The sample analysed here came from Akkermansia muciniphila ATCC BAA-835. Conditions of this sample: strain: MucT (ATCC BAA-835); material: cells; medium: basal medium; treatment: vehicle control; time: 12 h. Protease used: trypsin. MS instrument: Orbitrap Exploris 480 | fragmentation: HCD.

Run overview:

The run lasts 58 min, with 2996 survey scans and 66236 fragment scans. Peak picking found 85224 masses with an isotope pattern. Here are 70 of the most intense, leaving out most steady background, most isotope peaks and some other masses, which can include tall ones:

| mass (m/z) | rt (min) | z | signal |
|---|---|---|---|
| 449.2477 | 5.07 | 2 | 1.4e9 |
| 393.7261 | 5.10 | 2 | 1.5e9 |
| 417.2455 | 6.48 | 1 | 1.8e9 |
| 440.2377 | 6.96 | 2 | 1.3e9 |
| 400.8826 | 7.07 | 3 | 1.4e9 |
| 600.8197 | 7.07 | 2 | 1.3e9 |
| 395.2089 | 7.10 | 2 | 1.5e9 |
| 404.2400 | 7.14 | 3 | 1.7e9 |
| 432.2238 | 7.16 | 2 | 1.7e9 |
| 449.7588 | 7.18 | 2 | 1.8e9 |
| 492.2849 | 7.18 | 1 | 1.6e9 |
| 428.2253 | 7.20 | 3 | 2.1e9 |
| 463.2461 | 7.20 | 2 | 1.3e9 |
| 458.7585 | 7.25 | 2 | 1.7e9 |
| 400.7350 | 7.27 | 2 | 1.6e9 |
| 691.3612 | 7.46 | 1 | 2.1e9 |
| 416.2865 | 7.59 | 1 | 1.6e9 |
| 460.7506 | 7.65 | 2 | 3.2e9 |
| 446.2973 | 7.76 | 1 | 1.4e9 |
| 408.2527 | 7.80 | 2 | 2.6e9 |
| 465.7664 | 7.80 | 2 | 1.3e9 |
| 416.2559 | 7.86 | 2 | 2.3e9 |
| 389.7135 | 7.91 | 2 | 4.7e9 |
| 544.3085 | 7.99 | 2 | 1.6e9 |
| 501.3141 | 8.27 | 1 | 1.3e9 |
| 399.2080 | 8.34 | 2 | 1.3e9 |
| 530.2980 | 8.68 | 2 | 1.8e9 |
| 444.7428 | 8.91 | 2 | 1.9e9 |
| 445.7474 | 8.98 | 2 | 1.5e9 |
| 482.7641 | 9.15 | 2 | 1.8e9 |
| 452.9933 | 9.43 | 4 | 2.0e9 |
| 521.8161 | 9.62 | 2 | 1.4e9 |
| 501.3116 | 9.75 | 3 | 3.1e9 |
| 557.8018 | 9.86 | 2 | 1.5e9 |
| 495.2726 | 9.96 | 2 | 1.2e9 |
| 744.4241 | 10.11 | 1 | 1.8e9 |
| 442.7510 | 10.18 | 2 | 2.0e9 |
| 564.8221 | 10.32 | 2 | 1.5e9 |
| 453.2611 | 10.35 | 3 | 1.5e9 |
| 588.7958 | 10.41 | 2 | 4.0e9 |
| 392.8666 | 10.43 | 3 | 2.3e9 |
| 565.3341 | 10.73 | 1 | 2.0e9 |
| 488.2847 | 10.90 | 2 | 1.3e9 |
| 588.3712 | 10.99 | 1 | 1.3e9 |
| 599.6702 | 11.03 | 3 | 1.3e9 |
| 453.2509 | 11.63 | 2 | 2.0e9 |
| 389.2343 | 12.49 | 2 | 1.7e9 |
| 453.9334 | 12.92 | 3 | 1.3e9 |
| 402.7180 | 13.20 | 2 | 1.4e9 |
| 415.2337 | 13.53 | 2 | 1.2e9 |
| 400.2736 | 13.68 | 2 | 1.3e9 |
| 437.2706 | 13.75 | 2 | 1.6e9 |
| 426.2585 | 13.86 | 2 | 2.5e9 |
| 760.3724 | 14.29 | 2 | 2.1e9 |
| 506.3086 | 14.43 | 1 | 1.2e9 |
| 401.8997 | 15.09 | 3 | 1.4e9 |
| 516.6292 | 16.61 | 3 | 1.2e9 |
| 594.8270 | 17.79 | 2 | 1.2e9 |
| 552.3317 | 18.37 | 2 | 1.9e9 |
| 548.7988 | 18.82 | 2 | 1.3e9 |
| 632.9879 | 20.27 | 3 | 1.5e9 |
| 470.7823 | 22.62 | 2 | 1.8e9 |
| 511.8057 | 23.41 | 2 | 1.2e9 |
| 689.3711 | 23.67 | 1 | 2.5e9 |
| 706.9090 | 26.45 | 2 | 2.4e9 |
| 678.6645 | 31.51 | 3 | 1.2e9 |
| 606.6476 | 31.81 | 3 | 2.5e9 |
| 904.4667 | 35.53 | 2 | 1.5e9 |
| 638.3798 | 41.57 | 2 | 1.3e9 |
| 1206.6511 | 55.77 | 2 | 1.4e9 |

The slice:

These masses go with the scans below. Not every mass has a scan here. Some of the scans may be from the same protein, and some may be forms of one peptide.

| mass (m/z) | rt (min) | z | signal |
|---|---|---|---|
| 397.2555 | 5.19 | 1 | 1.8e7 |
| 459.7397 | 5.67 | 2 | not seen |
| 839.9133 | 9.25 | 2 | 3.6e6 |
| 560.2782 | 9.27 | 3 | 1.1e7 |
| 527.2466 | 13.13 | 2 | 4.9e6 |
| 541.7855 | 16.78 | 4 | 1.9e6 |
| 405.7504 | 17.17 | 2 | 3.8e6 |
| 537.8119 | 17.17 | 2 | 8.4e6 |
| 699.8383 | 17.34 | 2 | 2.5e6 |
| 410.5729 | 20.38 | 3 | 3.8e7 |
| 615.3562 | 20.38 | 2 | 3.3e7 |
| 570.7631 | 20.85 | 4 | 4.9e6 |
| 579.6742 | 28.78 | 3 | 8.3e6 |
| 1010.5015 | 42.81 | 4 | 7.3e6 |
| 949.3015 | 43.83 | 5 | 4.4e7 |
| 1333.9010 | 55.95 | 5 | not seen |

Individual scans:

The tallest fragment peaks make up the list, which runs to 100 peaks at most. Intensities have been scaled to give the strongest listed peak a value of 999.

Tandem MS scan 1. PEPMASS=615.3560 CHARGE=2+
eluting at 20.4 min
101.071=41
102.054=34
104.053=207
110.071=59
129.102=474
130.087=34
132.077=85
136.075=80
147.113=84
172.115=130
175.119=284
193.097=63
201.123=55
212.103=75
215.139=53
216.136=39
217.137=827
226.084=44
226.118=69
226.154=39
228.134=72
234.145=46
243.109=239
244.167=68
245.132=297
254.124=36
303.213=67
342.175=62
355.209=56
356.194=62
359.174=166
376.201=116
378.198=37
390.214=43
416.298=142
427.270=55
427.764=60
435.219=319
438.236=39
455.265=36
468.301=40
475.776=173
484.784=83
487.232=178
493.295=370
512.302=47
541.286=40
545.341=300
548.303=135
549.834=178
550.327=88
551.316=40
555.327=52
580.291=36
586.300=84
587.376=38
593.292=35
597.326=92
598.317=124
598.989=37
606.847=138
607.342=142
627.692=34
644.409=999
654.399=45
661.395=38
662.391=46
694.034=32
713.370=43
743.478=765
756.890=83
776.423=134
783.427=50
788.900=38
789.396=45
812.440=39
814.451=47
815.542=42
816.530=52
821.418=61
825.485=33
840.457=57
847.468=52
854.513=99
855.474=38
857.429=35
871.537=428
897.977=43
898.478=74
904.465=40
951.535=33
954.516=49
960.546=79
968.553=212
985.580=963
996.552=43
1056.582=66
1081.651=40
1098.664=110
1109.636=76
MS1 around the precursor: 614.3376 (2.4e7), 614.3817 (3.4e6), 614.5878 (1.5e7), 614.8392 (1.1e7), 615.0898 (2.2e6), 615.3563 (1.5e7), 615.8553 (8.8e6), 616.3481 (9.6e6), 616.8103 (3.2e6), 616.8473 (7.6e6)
Interpretation: MLNQVVELKR
ID confidence: firm
From: FeS assembly SUF system protein SufT (Amuc_1600, B2ULN3)
Assignments: imm Q at 101.071; imm E at 102.054; imm M at 104.053; y1 at 175.119; a2 at 217.137; int. LN at 228.134; int. NQ at 243.109; b2 at 245.132; y2 at 303.213; int. NQV at 342.175; int. LNQ at 356.194; b3 at 359.174; y3 at 416.298; y7-H2O++ at 427.270; int. LNQV at 455.265; y8-NH3++ at 484.784; b4 at 487.232; y8++ at 493.295; y4 at 545.341; y9++ at 549.834; b5 at 586.300; precursor-NH3++ at 606.847; y5 at 644.409; y6 at 743.478; y7-NH3 at 854.513; y7 at 871.537; y8-NH3 at 968.553; y8 at 985.580; y9 at 1098.664

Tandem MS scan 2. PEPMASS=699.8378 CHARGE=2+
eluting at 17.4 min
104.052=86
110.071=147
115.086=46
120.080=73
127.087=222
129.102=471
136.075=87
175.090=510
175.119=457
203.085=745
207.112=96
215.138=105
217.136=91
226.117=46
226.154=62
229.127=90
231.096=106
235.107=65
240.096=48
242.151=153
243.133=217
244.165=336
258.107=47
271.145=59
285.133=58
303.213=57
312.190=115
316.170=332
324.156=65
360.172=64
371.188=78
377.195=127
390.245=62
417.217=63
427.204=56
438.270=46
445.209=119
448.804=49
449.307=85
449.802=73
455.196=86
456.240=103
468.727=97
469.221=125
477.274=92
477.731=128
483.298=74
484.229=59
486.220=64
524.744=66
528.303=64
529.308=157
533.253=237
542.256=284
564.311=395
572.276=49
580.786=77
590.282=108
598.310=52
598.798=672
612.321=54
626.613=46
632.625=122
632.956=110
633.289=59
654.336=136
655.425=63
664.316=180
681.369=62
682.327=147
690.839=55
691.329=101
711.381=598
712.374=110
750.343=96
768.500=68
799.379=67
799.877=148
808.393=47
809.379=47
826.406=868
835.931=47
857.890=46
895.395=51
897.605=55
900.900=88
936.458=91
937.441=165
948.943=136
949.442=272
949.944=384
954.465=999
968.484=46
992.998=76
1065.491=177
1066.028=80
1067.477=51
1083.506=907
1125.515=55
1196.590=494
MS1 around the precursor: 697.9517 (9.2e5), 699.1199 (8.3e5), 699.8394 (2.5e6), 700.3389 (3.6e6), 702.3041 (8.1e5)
Interpretation: AMLEQDFSSSKR
ID confidence: firm
From: Cardiolipin synthase (Amuc_2033, B2UP72)
Assignments: imm M at 104.052; imm F at 120.080; a2 at 175.090; y1 at 175.119; b2 at 203.085; int. FS-CO at 207.112; int. LE-CO at 215.138; int. FS at 235.107; int. EQ-H2O at 240.096; int. LE at 243.133; int. EQ at 258.107; y2 at 303.213; b3 at 316.170; y3 at 390.245; a4 at 417.217; b4-H2O at 427.204; b4 at 445.209; y8-H2O++ at 468.727; y8-NH3++ at 469.221; y4 at 477.274; y8++ at 477.731; int. LEQD at 486.220; y9-H2O++ at 533.253; y9++ at 542.256; y5 at 564.311; y10-NH3++ at 590.282; y10++ at 598.798; y11++ at 664.316; precursor-H2O++ at 690.839; precursor-NH3++ at 691.329; y6 at 711.381; y7-H2O at 808.393; y7-NH3 at 809.379; y7 at 826.406; y8-H2O at 936.458; y8-NH3 at 937.441; y8 at 954.465; y9-H2O at 1065.491; y9 at 1083.506; y10 at 1196.590

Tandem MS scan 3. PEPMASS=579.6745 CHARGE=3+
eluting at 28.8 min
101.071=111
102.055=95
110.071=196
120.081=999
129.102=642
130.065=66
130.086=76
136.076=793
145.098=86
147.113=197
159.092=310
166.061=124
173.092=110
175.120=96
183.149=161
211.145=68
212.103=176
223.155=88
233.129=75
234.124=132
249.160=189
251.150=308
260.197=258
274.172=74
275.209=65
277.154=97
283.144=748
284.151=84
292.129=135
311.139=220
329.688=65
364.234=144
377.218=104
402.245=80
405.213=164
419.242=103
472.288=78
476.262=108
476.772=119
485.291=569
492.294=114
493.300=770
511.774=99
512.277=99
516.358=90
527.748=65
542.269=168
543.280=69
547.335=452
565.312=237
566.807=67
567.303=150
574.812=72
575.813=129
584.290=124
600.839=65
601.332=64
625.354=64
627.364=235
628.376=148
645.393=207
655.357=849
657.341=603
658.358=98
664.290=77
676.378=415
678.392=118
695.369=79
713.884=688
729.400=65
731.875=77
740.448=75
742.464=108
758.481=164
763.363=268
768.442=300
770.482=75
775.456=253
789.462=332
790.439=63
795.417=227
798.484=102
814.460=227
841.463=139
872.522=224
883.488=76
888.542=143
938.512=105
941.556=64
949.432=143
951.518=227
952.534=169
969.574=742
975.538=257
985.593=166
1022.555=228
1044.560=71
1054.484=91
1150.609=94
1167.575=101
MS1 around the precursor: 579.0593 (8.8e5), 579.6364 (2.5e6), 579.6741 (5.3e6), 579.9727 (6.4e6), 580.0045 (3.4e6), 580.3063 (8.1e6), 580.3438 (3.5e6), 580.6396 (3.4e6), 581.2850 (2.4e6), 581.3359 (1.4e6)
Interpretation: IHLAGYIPNIELQKK
ID confidence: firm
From: Glycosyltransferase-like protein (Amuc_1076, B2UR17)
Assignments: imm Q at 101.071; imm E at 102.055; imm H at 110.071; y1-H2O at 129.102; y1-NH3 at 130.086; imm Y at 136.076; y1 at 147.113; a2 at 223.155; b2 at 251.150; y2 at 275.209; int. AGY at 292.129; b3 at 364.234; int. LAGY at 405.213; y8-NH3++ at 476.772; y8++ at 485.291; b5 at 492.294; a6 at 627.364; y5 at 645.393; b6 at 655.357; y12-H2O++ at 678.392; int. PNIELQ at 695.369; a7 at 740.448; y6 at 758.481; b7 at 768.442; y7 at 872.522; y8 at 969.574

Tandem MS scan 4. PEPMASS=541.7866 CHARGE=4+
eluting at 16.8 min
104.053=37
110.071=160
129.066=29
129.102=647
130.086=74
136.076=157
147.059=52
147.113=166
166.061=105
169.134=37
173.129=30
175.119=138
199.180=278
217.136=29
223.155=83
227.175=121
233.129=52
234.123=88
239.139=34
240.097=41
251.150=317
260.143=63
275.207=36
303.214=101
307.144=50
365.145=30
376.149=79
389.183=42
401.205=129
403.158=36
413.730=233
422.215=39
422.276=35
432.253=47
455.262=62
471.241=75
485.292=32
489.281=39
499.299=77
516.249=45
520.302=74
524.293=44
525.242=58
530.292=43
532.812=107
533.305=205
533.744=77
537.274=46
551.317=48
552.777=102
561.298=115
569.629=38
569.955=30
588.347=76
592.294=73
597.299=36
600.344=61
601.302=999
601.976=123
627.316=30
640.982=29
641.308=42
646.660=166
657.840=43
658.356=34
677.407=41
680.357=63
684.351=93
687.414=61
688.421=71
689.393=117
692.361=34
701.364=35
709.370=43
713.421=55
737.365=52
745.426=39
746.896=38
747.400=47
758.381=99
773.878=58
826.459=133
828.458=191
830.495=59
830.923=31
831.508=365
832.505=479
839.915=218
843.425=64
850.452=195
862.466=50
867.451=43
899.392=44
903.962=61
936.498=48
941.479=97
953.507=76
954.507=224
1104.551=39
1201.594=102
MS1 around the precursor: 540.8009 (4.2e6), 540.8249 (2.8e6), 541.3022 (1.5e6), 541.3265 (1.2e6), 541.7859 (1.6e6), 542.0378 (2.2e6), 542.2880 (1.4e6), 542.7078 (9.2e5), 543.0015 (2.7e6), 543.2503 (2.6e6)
Interpretation: LLMKYNSLPYDHKEEKR
ID confidence: firm
From: Nodulation protein L (Amuc_0739, B2UQ40)
Assignments: imm M at 104.053; imm H at 110.071; imm Y at 136.076; y1 at 175.119; a2 at 199.180; b2 at 227.175; int. MK at 260.143; y2 at 303.214; int. YNS at 365.145; int. PYD at 376.149; y9+++ at 401.205; y6++ at 413.730; y3 at 432.253; y7++ at 471.241; y8++ at 552.777; y4 at 561.298; y9-H2O++ at 592.294; y9++ at 601.302; int. PYDHK at 641.308; y15+++ at 646.660; y10++ at 657.840; y16+++ at 684.351; y5 at 689.393; y11-H2O++ at 692.361; y11++ at 701.364; y12++ at 758.381; y6 at 826.459; y13++ at 839.915; b7 at 850.452; y14++ at 903.962; y7 at 941.479; y8 at 1104.551; y9 at 1201.594

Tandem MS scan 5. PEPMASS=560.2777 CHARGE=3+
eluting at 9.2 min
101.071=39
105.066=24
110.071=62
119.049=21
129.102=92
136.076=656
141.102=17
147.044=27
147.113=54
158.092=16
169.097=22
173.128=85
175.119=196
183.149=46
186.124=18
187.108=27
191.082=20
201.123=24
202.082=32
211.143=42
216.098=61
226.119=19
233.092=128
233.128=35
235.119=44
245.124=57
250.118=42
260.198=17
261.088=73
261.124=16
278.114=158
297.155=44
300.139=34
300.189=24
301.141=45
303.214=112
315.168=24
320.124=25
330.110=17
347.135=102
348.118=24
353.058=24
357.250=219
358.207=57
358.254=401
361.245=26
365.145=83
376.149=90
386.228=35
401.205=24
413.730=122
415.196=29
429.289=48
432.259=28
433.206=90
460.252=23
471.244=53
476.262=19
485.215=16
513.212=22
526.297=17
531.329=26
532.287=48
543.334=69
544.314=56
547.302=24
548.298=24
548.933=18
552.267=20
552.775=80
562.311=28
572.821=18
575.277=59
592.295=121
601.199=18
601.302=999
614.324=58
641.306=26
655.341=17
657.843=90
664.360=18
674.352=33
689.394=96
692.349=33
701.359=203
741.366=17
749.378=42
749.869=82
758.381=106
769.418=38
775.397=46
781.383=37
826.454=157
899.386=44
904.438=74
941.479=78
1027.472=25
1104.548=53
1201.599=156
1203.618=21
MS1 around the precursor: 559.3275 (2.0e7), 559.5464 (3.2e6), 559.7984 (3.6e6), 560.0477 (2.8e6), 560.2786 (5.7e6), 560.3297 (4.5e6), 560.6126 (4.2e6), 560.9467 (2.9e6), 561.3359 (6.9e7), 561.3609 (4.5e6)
Relative to scan 4, the neutral mass is about 485.31 Da lighter. Shared peaks include scan 4's y7++, y8, y8++, y9, y9++, y10++, y11++ and y12++. Shifted by that mass: scan 4's b7 to 365.145 (b3 here).
Interpretation: YNSLPYDHKEEKR
ID confidence: firm
From: Nodulation protein L (Amuc_0739, B2UQ40)
Assignments: imm H at 110.071; imm Y at 136.076; y1-NH3 at 158.092; int. SL-CO at 173.128; y1 at 175.119; int. LP-CO at 183.149; int. SL at 201.123; int. NS at 202.082; int. LP at 211.143; int. PY-CO at 233.128; a2 at 250.118; b2-NH3 at 261.088; int. PY at 261.124; b2 at 278.114; int. NSL-H2O at 297.155; y2 at 303.214; int. NSL at 315.168; b3-H2O at 347.135; b3-NH3 at 348.118; b3 at 365.145; int. PYD at 376.149; y6++ at 413.730; y3 at 432.259; y7++ at 471.244; int. PYDH at 513.212; y8++ at 552.775; b5 at 575.277; y9-H2O++ at 592.295; y9++ at 601.302; int. PYDHK at 641.306; y10++ at 657.843; y5 at 689.394; y11-H2O++ at 692.349; y11++ at 701.359; y12-H2O++ at 749.378; y12-NH3++ at 749.869; y12++ at 758.381; y6 at 826.454; y7 at 941.479; y8 at 1104.548; y9 at 1201.599

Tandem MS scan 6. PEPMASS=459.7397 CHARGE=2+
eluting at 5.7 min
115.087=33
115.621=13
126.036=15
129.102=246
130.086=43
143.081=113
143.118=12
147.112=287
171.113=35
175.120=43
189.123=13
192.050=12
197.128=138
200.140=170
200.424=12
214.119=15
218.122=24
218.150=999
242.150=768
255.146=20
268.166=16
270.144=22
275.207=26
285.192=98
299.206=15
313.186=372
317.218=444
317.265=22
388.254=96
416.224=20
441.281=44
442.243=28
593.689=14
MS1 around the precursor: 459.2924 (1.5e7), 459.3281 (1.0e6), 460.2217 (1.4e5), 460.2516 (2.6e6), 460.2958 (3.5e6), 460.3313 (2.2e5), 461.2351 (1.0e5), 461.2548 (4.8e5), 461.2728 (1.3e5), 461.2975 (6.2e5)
Interpretation: unknown

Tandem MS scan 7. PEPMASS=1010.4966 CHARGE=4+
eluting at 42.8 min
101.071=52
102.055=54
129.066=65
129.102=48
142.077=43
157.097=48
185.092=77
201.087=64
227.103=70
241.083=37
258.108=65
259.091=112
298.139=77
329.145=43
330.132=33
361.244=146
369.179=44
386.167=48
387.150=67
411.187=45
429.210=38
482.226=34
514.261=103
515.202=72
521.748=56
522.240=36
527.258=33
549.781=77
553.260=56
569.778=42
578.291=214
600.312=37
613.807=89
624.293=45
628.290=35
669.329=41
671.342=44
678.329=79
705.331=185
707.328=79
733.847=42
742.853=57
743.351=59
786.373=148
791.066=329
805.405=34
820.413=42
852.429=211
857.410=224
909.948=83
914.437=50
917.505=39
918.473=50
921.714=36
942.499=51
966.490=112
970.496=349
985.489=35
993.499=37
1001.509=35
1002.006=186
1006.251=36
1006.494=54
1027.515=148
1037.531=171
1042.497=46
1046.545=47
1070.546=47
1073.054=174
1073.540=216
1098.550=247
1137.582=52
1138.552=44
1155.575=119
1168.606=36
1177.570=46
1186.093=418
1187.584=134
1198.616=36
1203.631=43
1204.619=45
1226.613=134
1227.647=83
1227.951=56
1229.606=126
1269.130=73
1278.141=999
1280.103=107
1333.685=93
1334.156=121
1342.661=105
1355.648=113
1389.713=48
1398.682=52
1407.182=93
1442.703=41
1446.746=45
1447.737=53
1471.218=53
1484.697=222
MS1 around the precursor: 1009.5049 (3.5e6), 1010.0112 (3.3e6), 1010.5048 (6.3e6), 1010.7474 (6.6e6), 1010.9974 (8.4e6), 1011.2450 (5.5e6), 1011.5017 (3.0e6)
Interpretation: ISRENADALGAGAEEPSPEAAALDENATLEERVWDTLK
ID confidence: firm
From: FeS assembly SUF system protein SufT (Amuc_1600, B2ULN3)
Assignments: int. GA-CO at 101.071; imm E at 102.055; int. GA at 129.066; y1-H2O at 129.102; int. PS-CO at 157.097; int. PS at 185.092; int. AE at 201.087; int. EP at 227.103; int. EE-H2O at 241.083; int. ADA at 258.108; int. EE at 259.091; int. PEA at 298.139; int. AGAE at 329.145; int. AEE at 330.132; y3 at 361.244; int. PEAA at 369.179; int. GAEE at 387.150; int. EPSP at 411.187; b8++ at 429.210; int. PSPEA at 482.226; b10++ at 514.261; b11++ at 549.781; int. PSPEAA at 553.260; b12-NH3++ at 569.778; b12++ at 578.291; b5 at 600.312; b13++ at 613.807; b14-H2O++ at 669.329; b6 at 671.342; b14++ at 678.329; b15-H2O++ at 733.847; b15++ at 742.853; b15++ isotope at 743.351; b7 at 786.373; y21+++ at 791.066; y14++ at 852.429; b8 at 857.410; y15++ at 909.948; y7 at 917.505; a9 at 942.499; y16++ at 966.490; b9 at 970.496; y17-NH3++ at 993.499; y17++ at 1002.006; precursor-NH3++++ at 1006.251; precursor-NH3++++ isotope at 1006.494; b10 at 1027.515; y18++ at 1037.531; y8 at 1046.545; y19++ at 1073.054; b11 at 1098.550; y20++ at 1137.582; b12-NH3 at 1138.552; b12 at 1155.575; y21-NH3++ at 1177.570; y21++ at 1186.093; a13 at 1198.616; b13 at 1226.613; y22++ at 1229.606; y23-H2O++ at 1269.130; y23++ at 1278.141; y24-NH3++ at 1334.156; y24++ at 1342.661; b14 at 1355.648; y11 at 1389.713; y25-NH3++ at 1398.682; y25++ at 1407.182; y26++ at 1442.703; y27++ at 1471.218; b15 at 1484.697

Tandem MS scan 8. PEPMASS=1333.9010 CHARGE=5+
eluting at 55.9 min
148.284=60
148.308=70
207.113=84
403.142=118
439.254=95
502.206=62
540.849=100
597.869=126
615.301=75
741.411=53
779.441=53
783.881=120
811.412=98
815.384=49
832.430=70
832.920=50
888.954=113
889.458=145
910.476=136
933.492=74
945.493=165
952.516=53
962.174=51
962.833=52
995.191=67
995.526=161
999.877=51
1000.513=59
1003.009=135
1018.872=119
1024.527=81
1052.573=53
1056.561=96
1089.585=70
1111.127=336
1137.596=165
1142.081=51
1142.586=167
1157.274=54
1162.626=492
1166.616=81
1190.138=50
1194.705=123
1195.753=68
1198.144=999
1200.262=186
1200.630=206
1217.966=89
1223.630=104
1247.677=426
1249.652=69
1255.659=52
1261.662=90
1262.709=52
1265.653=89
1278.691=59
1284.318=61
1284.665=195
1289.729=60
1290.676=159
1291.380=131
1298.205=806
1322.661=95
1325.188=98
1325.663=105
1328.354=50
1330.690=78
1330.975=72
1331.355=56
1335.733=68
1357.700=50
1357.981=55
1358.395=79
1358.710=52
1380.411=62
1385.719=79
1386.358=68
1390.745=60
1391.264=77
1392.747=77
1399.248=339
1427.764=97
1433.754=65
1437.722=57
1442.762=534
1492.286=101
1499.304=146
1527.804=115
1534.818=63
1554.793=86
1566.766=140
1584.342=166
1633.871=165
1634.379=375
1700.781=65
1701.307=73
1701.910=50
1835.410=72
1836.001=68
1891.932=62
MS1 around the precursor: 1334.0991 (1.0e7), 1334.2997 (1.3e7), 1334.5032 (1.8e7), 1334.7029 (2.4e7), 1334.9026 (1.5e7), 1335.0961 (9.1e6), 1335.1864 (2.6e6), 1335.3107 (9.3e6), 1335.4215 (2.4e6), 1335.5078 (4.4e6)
Interpretation: unidentified

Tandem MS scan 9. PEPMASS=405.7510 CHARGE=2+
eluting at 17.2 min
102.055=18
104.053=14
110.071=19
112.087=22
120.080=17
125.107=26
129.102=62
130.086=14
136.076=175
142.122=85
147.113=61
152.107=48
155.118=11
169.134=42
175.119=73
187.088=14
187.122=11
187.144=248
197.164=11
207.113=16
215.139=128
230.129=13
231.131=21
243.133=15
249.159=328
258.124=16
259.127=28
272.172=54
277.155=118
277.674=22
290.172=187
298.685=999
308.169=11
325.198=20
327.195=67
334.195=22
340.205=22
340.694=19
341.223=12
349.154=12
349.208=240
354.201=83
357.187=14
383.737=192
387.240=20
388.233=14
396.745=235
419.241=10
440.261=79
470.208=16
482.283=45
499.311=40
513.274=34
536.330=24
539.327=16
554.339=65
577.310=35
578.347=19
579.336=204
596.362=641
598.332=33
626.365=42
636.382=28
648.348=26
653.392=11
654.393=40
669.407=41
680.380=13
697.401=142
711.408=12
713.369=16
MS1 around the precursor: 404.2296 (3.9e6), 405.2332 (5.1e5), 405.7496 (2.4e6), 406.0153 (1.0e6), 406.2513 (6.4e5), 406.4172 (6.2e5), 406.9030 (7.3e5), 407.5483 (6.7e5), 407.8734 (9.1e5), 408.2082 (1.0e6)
Interpretation: TLRAPPR
ID confidence: fair
Close rivals: TRLAPPR [speculative]
Assignments for the first candidate: imm R-NH3 at 112.087; y1 at 175.119; a2 at 187.144; b2 at 215.139; y2 at 272.172; y5-NH3++ at 290.172; y5++ at 298.685; int. RAP at 325.198; precursor-H2O++ at 396.745; y4 at 440.261; b5 at 539.327; y5-NH3 at 579.336; y5 at 596.362; b6 at 636.382

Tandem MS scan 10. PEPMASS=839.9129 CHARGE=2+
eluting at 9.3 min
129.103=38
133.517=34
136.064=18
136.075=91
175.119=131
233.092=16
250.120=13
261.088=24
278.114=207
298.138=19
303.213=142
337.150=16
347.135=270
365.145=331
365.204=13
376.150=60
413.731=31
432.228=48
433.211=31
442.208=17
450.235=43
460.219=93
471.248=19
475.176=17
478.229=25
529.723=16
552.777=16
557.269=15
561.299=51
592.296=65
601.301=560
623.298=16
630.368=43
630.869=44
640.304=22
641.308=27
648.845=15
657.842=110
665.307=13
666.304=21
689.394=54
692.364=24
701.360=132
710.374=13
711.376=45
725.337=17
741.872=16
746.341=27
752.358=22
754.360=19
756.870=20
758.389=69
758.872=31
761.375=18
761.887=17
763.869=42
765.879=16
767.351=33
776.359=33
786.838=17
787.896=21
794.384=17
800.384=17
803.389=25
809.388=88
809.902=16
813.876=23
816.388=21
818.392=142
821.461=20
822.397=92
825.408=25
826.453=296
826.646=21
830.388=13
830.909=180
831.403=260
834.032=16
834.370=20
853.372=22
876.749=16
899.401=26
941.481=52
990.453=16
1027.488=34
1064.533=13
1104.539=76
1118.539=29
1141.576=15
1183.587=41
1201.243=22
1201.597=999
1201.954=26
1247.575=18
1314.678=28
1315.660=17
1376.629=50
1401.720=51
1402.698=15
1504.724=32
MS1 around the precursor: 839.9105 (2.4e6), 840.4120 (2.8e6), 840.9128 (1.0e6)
The same neutral mass as scan 5, in a different charge state and at about the same time. Shared peaks include scan 5's y7++, y8, y8++, y9, y9++, y10++, y11++ and y12++.
Interpretation: YNSLPYDHKEEKR
ID confidence: firm
From: Nodulation protein L (Amuc_0739, B2UQ40)
Assignments: imm Y at 136.075; y1 at 175.119; a2 at 250.120; b2-NH3 at 261.088; b2 at 278.114; y2 at 303.213; a3 at 337.150; b3-H2O at 347.135; b3 at 365.145; int. PYD at 376.150; y6++ at 413.731; a4 at 450.235; b4-H2O at 460.219; y7++ at 471.248; b4 at 478.229; y8++ at 552.777; b5-H2O at 557.269; y4 at 561.299; y9-H2O++ at 592.296; y9++ at 601.301; int. PYDHK at 641.308; y10-H2O++ at 648.845; y10++ at 657.842; y5 at 689.394; y11-H2O++ at 692.364; y11++ at 701.360; y12++ at 758.389; y6 at 826.453; precursor-H2O++ at 830.909; precursor-NH3++ at 831.403; b7 at 853.372; y7 at 941.481; y8 at 1104.539; b9 at 1118.539; y9-H2O at 1183.587; y9 at 1201.597; b10 at 1247.575; y10 at 1314.678; b11 at 1376.629; y11 at 1401.720; b12 at 1504.724

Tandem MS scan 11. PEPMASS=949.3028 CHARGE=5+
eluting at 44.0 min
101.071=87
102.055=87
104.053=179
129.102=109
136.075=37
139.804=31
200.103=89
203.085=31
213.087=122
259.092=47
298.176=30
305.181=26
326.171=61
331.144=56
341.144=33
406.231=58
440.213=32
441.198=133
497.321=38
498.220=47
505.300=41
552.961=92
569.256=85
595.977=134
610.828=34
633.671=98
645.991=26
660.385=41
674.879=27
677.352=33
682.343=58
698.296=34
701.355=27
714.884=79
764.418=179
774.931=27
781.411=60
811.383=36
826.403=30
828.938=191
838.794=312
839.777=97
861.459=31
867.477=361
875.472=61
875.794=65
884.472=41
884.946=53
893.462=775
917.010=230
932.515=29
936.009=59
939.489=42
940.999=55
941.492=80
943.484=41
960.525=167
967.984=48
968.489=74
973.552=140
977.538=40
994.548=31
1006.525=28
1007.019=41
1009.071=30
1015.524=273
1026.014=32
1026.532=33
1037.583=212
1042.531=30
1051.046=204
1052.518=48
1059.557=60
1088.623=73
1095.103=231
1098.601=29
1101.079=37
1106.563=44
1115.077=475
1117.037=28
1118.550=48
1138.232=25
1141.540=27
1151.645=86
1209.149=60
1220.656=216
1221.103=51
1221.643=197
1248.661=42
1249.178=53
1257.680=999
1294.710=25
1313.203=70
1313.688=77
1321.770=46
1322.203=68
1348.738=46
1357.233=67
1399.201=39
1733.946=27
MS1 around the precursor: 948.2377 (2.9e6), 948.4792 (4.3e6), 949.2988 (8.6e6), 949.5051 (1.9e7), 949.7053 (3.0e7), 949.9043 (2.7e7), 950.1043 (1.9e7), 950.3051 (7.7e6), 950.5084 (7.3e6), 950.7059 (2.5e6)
Interpretation: unknown

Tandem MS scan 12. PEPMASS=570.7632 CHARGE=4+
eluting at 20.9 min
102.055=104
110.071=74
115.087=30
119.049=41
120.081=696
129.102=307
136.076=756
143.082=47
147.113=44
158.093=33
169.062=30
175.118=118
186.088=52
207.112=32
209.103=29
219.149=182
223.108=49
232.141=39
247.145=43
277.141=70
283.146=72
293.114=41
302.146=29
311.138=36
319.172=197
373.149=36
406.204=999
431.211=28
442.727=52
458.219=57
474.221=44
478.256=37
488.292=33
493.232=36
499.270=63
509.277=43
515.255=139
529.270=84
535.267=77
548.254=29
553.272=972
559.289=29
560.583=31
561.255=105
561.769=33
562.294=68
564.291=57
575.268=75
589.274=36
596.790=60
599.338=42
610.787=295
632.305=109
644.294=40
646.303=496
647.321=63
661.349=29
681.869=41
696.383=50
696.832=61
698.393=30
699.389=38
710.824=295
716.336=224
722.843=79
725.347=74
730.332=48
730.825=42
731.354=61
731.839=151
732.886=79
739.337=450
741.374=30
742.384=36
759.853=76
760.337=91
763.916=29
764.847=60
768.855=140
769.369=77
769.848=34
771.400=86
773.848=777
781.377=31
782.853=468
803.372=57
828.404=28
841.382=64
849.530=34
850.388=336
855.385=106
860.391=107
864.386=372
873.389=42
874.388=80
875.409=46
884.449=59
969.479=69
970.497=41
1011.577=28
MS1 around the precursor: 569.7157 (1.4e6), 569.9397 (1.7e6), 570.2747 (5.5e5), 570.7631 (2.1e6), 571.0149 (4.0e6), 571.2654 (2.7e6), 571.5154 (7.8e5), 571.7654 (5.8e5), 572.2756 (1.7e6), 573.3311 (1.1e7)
Interpretation: KREDDRDSFAAEGSYFSSGR
ID confidence: firm
From: Cytochrome c domain-containing protein (CXT95_10230, A0A2N8HYE2)
Assignments: imm E at 102.055; int. AA-CO at 115.087; imm F at 120.081; imm Y at 136.076; int. AA at 143.082; y1-NH3 at 158.093; y1 at 175.118; y2 at 232.141; y5++ at 277.141; int. YF-CO at 283.146; y3-NH3 at 302.146; int. YF at 311.138; y3 at 319.172; y4 at 406.204; b11+++ at 431.211; b7++ at 458.219; b12+++ at 474.221; b13+++ at 493.232; b4 at 529.270; y5-H2O at 535.267; y5 at 553.272; b9++ at 575.268; b10++ at 610.787; b5 at 644.294; b11++ at 646.303; b12++ at 710.824; y6 at 716.336; b13-H2O++ at 730.332; b13-NH3++ at 730.825; b13++ at 739.337; b14-H2O++ at 773.848; b14++ at 782.853; y7 at 803.372; b15-H2O++ at 855.385; y8 at 860.391; b15++ at 864.386

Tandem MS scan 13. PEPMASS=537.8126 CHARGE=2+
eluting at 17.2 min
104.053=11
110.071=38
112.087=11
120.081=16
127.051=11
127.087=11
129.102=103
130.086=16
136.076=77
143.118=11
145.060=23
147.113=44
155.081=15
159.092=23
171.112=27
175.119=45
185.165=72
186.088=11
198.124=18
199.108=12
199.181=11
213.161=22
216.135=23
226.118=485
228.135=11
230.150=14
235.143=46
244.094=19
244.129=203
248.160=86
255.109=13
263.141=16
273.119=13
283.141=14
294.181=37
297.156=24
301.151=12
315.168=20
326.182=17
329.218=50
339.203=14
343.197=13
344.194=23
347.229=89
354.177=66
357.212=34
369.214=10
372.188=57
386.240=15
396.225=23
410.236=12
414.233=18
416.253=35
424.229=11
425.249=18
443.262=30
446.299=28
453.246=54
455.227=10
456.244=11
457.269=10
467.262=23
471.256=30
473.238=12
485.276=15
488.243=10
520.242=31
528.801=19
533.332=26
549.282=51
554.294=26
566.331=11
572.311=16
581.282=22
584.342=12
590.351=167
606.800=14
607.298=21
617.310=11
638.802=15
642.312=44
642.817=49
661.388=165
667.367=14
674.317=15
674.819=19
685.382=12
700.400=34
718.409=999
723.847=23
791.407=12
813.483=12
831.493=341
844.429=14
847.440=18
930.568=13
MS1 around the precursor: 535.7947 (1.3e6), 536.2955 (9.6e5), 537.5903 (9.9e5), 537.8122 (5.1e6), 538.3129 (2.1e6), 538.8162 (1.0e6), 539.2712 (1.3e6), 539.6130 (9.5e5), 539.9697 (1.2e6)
Interpretation: GSVIGAGSVVTK
ID confidence: firm
From: Nodulation protein L (Amuc_0739, B2UQ40)
Assignments: b2-H2O at 127.051; y1-H2O at 129.102; y1-NH3 at 130.086; int. IG-CO at 143.118; b2 at 145.060; y1 at 147.113; int. IG at 171.112; int. VI-CO at 185.165; int. GAG at 186.088; int. VI at 213.161; a3 at 216.135; b3-H2O at 226.118; y2-H2O at 230.150; b3 at 244.129; y2 at 248.160; int. GAGS at 273.119; int. AGSV at 315.168; y3-H2O at 329.218; b4-H2O at 339.203; int. GSVV at 343.197; y3 at 347.229; b4 at 357.212; a5 at 386.240; b5-H2O at 396.225; b5 at 414.233; y9++ at 416.253; y4 at 446.299; y10-NH3++ at 457.269; b6-H2O at 467.262; b6 at 485.276; precursor-H2O++ at 528.801; y5 at 533.332; y6 at 590.351; y7 at 661.388; y8-H2O at 700.400; y8 at 718.409; y9-H2O at 813.483; y9 at 831.493; y10 at 930.568

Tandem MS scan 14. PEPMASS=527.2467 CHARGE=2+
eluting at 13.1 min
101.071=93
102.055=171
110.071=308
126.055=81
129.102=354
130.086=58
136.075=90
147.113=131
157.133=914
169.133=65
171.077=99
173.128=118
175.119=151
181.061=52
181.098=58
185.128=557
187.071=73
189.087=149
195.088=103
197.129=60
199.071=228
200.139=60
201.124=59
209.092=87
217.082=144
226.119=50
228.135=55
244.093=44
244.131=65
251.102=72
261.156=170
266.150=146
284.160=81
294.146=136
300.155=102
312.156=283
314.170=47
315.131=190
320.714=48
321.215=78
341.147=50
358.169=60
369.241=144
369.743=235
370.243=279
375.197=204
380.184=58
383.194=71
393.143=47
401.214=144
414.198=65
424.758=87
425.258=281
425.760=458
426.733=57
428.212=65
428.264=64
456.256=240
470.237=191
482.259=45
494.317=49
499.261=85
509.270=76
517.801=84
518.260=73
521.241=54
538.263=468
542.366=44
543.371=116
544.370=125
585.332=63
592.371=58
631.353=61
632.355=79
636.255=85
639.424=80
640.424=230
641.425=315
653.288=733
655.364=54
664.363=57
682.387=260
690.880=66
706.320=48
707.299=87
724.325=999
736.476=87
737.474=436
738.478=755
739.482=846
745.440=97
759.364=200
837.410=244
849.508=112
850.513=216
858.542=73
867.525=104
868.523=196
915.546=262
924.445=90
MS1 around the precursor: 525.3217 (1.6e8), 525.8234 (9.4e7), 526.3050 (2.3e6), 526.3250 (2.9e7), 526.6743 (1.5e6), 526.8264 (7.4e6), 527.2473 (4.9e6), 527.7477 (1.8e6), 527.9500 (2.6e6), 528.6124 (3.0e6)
Interpretation: ESLADYNNK
ID confidence: firm
From: Cardiolipin synthase (Amuc_2033, B2UP72)
Assignments: a1 at 102.055; y1-H2O at 129.102; y1-NH3 at 130.086; imm Y at 136.075; y1 at 147.113; a2 at 189.087; b2-H2O at 199.071; b2 at 217.082; y2-NH3 at 244.131; y2 at 261.156; int. LAD at 300.155; b3-H2O at 312.156; y3-NH3 at 358.169; y3 at 375.197; b4-H2O at 383.194; int. DYN at 393.143; y4 at 538.263; y5 at 653.288; y6-H2O at 706.320; y6-NH3 at 707.299; y6 at 724.325; y7 at 837.410; y8 at 924.445

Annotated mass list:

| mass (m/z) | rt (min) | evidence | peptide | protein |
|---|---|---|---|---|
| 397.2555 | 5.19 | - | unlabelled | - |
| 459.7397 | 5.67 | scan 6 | unlabelled | - |
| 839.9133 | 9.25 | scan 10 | YNSLPYDHKEEKR | Nodulation protein L (B2UQ40) |
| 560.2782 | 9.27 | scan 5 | YNSLPYDHKEEKR | Nodulation protein L (B2UQ40) |
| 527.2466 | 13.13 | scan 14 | ESLADYNNK | Cardiolipin synthase (B2UP72) |
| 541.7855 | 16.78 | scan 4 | LLMKYNSLPYDHKEEKR | Nodulation protein L (B2UQ40) |
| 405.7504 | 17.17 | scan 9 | TLRAPPR (uncertain) | - |
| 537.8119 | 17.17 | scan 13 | GSVIGAGSVVTK | Nodulation protein L (B2UQ40) |
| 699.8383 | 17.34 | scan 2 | AMLEQDFSSSKR | Cardiolipin synthase (B2UP72) |
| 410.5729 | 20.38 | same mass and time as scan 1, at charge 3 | MLNQVVELKR | FeS assembly SUF system protein SufT (B2ULN3) |
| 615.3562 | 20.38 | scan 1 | MLNQVVELKR | FeS assembly SUF system protein SufT (B2ULN3) |
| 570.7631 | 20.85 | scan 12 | KREDDRDSFAAEGSYFSSGR | Cytochrome c domain-containing protein (A0A2N8HYE2) |
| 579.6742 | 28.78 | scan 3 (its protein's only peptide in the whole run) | IHLAGYIPNIELQKK | Glycosyltransferase-like protein (B2UR17) (rests on one peptide) |
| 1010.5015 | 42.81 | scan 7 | ISRENADALGAGAEEPSPEAAALDENATLEERVWDTLK | FeS assembly SUF system protein SufT (B2ULN3) |
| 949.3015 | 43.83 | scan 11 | unlabelled | - |
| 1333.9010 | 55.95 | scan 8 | unlabelled | - |

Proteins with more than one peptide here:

- Scans 1 and 7: 2 peptides of FeS assembly SUF system protein SufT (Amuc_1600, B2ULN3). These scans cover residues 1-10 and 52-89 of its 181 residues.
- Scans 2 and 14: 2 peptides of Cardiolipin synthase (Amuc_2033, B2UP72). These scans cover residues 446-466 of its 484 residues.
- Scans 4, 5, 10 and 13: 3 peptides of Nodulation protein L (Amuc_0739, B2UQ40). These scans cover residues 30-46 and 164-175 of its 200 residues.